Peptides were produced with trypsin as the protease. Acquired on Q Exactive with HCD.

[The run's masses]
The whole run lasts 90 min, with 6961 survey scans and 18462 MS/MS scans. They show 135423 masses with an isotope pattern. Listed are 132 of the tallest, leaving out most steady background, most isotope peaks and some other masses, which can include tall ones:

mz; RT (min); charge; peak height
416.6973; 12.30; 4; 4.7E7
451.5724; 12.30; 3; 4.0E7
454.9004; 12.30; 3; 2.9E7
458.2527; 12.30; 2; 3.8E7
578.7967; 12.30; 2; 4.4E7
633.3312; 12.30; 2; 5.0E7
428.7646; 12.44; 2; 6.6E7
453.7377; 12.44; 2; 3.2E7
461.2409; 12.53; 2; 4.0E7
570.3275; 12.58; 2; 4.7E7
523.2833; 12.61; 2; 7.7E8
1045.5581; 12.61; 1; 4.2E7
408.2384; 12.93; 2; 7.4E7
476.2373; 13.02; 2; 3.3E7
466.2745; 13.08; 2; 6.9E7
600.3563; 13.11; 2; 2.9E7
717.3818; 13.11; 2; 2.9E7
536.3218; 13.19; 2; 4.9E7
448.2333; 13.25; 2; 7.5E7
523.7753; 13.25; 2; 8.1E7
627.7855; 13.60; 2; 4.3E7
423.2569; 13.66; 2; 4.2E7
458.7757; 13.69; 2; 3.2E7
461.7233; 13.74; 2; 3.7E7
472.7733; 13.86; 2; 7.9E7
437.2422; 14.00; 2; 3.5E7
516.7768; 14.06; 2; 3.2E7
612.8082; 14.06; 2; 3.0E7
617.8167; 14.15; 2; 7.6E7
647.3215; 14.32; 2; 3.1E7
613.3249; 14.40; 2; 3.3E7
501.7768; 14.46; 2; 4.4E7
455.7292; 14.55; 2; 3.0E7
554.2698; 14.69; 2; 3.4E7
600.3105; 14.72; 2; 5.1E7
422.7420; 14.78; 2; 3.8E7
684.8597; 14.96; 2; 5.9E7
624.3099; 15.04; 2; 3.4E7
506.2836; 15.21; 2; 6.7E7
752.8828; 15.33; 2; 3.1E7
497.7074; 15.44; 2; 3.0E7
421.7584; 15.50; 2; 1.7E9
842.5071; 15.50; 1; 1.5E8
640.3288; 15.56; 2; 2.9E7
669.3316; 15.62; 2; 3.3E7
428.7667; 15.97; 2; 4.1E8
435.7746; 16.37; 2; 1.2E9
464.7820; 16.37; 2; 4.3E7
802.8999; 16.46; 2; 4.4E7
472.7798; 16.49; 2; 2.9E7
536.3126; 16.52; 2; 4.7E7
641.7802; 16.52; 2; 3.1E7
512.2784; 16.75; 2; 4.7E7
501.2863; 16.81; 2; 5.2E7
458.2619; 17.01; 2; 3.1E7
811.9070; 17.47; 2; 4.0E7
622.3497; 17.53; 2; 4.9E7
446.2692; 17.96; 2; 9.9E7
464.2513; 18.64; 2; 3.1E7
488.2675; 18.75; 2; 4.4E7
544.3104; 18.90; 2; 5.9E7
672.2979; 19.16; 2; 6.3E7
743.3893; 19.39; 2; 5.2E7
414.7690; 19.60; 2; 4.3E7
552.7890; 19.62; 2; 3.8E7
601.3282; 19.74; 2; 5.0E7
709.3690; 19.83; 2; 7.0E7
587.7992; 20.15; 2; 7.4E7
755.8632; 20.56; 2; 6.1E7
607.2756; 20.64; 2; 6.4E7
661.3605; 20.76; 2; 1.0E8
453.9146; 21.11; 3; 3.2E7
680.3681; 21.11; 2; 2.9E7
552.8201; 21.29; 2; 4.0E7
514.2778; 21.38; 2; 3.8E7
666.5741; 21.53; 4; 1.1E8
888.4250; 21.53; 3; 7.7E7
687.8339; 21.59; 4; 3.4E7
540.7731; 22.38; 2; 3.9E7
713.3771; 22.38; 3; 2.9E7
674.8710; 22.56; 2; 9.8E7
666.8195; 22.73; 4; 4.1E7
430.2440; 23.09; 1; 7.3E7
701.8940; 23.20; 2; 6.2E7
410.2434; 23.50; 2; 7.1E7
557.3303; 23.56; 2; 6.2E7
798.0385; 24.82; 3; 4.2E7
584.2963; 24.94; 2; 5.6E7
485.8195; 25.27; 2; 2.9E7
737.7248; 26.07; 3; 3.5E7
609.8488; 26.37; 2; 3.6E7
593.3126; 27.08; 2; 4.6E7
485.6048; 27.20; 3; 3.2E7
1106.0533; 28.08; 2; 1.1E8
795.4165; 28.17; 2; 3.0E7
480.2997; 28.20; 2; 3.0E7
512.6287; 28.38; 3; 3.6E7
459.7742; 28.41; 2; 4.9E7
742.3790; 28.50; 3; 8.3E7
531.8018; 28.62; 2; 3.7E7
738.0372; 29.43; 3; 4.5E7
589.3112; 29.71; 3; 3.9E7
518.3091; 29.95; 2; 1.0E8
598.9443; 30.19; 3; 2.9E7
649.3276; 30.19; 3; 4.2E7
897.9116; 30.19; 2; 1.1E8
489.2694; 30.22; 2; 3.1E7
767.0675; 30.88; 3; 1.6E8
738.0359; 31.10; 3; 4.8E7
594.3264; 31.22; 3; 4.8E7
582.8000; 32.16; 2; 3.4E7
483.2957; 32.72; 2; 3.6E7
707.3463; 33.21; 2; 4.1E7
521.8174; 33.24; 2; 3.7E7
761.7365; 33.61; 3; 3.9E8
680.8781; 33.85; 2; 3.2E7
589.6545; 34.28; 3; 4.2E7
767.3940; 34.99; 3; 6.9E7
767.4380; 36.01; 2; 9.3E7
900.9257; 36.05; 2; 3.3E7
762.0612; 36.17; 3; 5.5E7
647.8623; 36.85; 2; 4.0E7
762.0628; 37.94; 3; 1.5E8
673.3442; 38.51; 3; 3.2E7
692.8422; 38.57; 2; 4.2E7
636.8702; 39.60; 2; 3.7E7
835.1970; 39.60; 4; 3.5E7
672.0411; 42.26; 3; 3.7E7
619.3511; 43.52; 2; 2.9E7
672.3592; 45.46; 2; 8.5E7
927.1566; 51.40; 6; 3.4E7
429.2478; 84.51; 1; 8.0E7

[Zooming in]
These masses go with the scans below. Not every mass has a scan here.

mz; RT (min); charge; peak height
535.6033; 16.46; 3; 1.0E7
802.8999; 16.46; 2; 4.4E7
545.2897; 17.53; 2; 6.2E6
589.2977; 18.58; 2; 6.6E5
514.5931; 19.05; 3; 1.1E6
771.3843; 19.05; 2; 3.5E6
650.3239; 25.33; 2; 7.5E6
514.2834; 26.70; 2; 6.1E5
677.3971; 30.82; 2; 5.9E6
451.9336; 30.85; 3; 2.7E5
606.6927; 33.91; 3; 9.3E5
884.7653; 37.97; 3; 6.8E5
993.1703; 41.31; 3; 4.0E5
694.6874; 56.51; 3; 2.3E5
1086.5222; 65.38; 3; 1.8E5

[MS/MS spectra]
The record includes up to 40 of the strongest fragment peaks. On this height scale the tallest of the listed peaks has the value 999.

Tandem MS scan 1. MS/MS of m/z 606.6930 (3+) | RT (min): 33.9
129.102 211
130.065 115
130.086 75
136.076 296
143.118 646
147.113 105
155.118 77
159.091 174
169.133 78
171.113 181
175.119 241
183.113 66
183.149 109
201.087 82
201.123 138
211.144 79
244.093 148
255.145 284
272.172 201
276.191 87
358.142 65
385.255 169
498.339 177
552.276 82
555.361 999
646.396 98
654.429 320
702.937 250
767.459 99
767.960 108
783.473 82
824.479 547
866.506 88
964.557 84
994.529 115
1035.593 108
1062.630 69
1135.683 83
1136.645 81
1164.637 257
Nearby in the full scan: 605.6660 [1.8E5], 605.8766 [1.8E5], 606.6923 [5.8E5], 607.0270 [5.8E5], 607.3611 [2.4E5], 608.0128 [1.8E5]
Fragment matches:
175.12 y1
272.17 y2
385.26 y3
498.34 y4
555.36 y5
654.43 y6
783.47 y7
1135.68 y11
646.40 y12(2+)
702.94 y13(2+)
767.46 y14(2+)
824.48 y15(2+)
171.11 b2
964.56 b9
1035.59 b10
1164.64 b11
255.15 y2-NH3
143.12 a2
1136.65 a11
183.15 PL-CO internal
201.09 AE internal
211.14 PL internal
244.09 NE internal
767.96 y14(2+) isotope
Top hit: GINEIRPLAAEVGILPR (99%)

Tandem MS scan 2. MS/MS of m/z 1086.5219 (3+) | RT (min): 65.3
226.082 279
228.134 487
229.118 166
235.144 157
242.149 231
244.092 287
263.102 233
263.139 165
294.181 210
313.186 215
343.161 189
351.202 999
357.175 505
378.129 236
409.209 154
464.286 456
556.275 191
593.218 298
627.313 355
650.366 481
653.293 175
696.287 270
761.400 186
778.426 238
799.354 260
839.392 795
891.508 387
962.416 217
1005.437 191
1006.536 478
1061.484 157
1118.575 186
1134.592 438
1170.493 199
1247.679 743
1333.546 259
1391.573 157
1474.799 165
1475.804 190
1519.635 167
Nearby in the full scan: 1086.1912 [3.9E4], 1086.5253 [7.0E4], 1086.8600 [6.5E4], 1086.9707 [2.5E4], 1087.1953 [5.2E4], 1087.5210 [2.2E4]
Fragment matches:
294.18 y2
351.20 y3
464.29 y4
650.37 y5
778.43 y6
891.51 y7
1006.54 y8
1134.59 y9
1247.68 y10
1474.80 y12
263.10 b2
378.13 b3
593.22 b5
1391.57 b12
696.29 b12(2+)
1005.44 b17(2+)
761.40 y6-NH3
226.08 EN-H2O internal
228.13 NI internal
229.12 VE internal
235.14 YV-CO internal
242.15 LQ internal
244.09 EN internal
263.14 YV internal
313.19 PSK internal
343.16 VEN internal
357.18 ENI internal
556.28 PSKEN internal
1475.80 y12 isotope
Top hit: FDDTNPSKENNEYVENILQDIQWLGFK picked at isotope +1 (99%)

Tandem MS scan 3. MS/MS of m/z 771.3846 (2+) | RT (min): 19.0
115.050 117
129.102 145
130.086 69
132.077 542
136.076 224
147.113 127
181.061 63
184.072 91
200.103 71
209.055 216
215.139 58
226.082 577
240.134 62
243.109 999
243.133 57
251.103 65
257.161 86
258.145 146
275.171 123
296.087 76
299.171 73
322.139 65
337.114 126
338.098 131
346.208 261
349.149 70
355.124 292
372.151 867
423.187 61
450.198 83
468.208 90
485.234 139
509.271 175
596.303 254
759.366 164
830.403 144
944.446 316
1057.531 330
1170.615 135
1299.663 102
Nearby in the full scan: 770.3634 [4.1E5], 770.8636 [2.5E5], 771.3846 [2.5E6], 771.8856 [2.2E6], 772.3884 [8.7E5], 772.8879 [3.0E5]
Fragment matches:
147.11 y1
275.17 y2
346.21 y3
509.27 y4
596.30 y5
759.37 y6
830.40 y7
944.45 y8
1057.53 y9
1170.62 y10
1299.66 y11
243.11 b2
372.15 b3
485.23 b4
129.10 y1-H2O
130.09 y1-NH3
257.16 y2-H2O
258.15 y2-NH3
226.08 b2-NH3
355.12 b3-NH3
468.21 b4-NH3
200.10 AQ internal
215.14 EI-CO internal
243.13 EI internal
251.10 YS internal
299.17 INA internal
322.14 AYS internal
349.15 NAY internal
450.20 SYAQ internal
136.08 Y immonium
Top hit: NQEIINAYSYAQK (99%)

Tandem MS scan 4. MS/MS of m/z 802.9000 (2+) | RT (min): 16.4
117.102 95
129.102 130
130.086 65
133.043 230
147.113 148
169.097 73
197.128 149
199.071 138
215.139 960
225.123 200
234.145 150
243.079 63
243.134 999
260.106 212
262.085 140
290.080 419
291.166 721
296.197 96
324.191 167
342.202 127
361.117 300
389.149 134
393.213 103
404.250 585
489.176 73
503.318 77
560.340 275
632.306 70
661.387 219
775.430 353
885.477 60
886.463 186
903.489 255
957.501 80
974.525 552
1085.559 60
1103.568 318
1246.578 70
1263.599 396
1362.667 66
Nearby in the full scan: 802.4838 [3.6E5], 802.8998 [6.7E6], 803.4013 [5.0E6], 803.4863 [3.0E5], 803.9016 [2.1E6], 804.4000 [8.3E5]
Fragment matches:
147.11 y1
234.15 y2
291.17 y3
404.25 y4
503.32 y5
560.34 y6
661.39 y7
775.43 y8
903.49 y9
974.53 y10
1103.57 y11
1263.60 y12
632.31 y12(2+)
1362.67 y13
243.13 b2
342.20 b3
129.10 y1-H2O
130.09 y1-NH3
885.48 y9-H2O
886.46 y9-NH3
957.50 y10-NH3
1085.56 y11-H2O
1246.58 y12-NH3
225.12 b2-H2O
324.19 b3-H2O
215.14 a2
260.11 VC(cam) internal
262.09 C(cam)E-CO internal
290.08 C(cam)E internal
361.12 C(cam)EA internal
389.15 VC(cam)E internal
489.18 C(cam)EAQ internal
133.04 C(cam) immonium
Top hit: ELVC(cam)EAQNTGVIGSK (99%)

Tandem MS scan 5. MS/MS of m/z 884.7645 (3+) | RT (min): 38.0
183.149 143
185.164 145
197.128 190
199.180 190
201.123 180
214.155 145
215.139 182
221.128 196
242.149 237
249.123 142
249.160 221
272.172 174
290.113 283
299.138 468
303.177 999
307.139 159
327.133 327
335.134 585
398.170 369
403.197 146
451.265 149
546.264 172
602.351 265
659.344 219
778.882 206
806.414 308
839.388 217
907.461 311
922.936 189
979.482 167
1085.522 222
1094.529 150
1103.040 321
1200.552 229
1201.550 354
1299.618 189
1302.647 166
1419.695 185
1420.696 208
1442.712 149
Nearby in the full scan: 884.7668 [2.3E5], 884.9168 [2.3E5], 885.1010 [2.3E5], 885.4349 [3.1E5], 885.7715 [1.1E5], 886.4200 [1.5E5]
Fragment matches:
303.18 y2
546.26 y4
659.34 y5
806.41 y6
907.46 y7
1419.70 y13
778.88 y14(2+)
1103.04 y20(2+)
335.13 b3
1094.53 y20-NH3(2+)
307.14 a3
1420.70 y13 isotope
Top hit: GNYLTFLTADHGGVNNATFLQDQR (90%)

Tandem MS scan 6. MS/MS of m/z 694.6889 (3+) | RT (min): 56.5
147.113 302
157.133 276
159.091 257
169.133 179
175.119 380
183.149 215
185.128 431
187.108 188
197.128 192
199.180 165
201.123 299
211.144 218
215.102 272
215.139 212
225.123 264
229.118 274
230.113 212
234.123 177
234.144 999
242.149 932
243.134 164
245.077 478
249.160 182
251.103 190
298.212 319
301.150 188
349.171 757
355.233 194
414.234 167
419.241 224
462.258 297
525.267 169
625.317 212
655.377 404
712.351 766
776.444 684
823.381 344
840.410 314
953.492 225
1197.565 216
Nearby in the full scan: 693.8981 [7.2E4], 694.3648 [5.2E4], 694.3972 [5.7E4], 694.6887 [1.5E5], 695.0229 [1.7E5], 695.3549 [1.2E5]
Fragment matches:
175.12 y1
419.24 y3
776.44 y6
234.12 a2
Top hit: NFQLGNM(ox)ANAGGLPLFPFR picked at isotope +2 (35%); none of these (65%)

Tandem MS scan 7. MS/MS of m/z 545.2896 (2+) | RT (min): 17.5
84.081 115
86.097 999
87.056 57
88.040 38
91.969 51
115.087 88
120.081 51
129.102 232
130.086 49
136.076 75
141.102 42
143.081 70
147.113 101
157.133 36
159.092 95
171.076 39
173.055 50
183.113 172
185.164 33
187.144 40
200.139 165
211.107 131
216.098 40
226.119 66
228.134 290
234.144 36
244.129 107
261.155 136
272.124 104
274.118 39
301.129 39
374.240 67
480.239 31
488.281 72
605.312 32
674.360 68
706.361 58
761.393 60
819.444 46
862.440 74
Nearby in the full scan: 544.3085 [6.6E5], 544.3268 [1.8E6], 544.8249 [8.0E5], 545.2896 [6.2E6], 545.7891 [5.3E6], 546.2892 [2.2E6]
Fragment matches:
147.11 y1
261.16 y2
374.24 y3
488.28 y4
674.36 y5
761.39 y6
862.44 y7
228.13 b2
129.10 y1-H2O
130.09 y1-NH3
244.13 y2-NH3
211.11 b2-NH3
200.14 a2
216.10 NT internal
274.12 SW internal
301.13 WN internal
84.08 K-NH3 immonium
86.10 L/I immonium
87.06 N immonium
159.09 W immonium
Top hit: LNTSWNLNK (99%)

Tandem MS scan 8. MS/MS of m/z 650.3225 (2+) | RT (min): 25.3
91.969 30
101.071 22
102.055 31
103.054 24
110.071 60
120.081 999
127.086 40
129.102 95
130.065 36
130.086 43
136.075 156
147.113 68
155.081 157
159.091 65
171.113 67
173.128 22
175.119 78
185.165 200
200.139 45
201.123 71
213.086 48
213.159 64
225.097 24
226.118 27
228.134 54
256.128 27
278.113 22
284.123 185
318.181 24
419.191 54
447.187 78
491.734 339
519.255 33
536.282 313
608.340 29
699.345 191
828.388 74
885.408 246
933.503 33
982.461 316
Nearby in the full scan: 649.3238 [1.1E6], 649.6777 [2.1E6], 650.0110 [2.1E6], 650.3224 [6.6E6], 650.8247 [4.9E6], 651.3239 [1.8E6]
Fragment matches:
175.12 y1
536.28 y4
699.35 y5
828.39 y6
885.41 y7
982.46 y8
491.73 y8(2+)
171.11 b2
318.18 b3
519.26 y4-NH3
127.09 PG-CO internal
155.08 PG internal
284.12 PGE internal
447.19 PGEY internal
102.06 E immonium
120.08 F immonium
136.08 Y immonium
Top hit: LGFPGEYPYTR (99%)

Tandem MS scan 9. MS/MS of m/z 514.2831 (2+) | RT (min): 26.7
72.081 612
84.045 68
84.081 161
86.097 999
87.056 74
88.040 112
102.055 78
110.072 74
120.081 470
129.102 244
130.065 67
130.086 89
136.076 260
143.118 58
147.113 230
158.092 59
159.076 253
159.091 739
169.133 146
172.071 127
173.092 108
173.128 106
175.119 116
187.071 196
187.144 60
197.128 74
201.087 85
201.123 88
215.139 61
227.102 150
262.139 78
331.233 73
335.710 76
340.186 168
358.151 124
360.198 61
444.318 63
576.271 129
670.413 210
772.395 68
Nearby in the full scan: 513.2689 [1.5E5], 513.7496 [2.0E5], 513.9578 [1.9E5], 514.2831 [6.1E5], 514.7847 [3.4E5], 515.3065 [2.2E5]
Fragment matches:
147.11 y1
331.23 y3
444.32 y4
670.41 y6
335.71 y6(2+)
172.07 b2
358.15 b3
129.10 y1-H2O
130.09 y1-NH3
201.12 y2-NH3
87.06 a1
227.10 PE internal
340.19 PEI internal
84.05 E-H2O immonium
84.08 K-NH3 immonium
86.10 L/I immonium
102.06 E immonium
159.09 W immonium
Top hit: NGWPEILAK (80%); none of these (20%)

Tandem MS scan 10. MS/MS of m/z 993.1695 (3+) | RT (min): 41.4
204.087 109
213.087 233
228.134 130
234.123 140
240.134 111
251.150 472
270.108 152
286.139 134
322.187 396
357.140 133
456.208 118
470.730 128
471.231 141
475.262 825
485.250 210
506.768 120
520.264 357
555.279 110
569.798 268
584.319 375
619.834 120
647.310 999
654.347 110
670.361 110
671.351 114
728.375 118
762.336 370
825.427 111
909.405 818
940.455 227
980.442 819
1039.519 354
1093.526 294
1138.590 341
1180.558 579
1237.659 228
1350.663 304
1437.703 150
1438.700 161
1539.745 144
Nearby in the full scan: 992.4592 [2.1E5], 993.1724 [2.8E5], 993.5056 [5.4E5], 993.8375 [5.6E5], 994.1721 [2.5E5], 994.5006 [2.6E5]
Fragment matches:
475.26 y4
647.31 y6
762.34 y7
909.41 y8
980.44 y9
1093.53 y10
1180.56 y11
1350.66 y13
1437.70 y14
251.15 b2
322.19 b3
485.25 b4
584.32 b5
671.35 b6
728.38 b7
825.43 b8
940.46 b9
470.73 b9(2+)
1039.52 b10
520.26 b10(2+)
1138.59 b11
569.80 b11(2+)
1237.66 b12
234.12 b4-H2O(2+)
213.09 PD internal
270.11 GPD internal
357.14 SGPD internal
471.23 HAYV internal
1438.70 y14 isotope
Top hit: LHAYVSGPDVVVTTTSGISLAFDGDSNVR (99%)

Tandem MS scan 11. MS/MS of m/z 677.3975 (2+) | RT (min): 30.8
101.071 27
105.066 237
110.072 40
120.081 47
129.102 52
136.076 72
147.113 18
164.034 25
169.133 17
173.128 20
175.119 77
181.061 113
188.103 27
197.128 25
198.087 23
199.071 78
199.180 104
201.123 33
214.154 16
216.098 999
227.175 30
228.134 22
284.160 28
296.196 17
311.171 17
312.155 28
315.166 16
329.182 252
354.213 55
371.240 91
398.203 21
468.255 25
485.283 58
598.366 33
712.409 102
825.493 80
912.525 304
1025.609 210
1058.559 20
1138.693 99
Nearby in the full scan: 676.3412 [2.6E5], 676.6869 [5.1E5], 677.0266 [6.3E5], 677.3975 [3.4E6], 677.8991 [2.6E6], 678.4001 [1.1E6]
Fragment matches:
175.12 y1
371.24 y3
485.28 y4
598.37 y5
712.41 y6
825.49 y7
912.53 y8
1025.61 y9
1138.69 y10
216.10 b2
329.18 b3
354.21 y3-NH3
468.26 y4-NH3
198.09 b2-H2O
199.07 b2-NH3
311.17 b3-H2O
312.16 b3-NH3
188.10 a2
169.13 PV-CO internal
173.13 IS-CO internal
197.13 PV internal
199.18 II-CO internal
201.12 IS internal
227.18 II internal
228.13 LN internal
315.17 SLN internal
101.07 Q immonium
Top hit: SQIISLNLNPVR (99%)

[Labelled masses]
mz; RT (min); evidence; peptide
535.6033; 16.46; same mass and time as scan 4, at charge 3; ELVC(cam)EAQNTGVIGSK
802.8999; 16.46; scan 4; ELVC(cam)EAQNTGVIGSK
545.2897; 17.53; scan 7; LNTSWNLNK
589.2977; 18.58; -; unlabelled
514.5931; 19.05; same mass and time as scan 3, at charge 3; NQEIINAYSYAQK
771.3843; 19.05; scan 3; NQEIINAYSYAQK
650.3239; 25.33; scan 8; LGFPGEYPYTR
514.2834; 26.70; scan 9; NGWPEILAK (uncertain)
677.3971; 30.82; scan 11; SQIISLNLNPVR
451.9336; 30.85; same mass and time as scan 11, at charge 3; SQIISLNLNPVR
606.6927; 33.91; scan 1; GINEIRPLAAEVGILPR
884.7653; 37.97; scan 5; GNYLTFLTADHGGVNNATFLQDQR
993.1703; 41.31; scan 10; LHAYVSGPDVVVTTTSGISLAFDGDSNVR
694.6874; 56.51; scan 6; NFQLGNM(ox)ANAGGLPLFPFR picked at isotope +2 (only a guess)
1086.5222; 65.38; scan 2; FDDTNPSKENNEYVENILQDIQWLGFK picked at isotope +1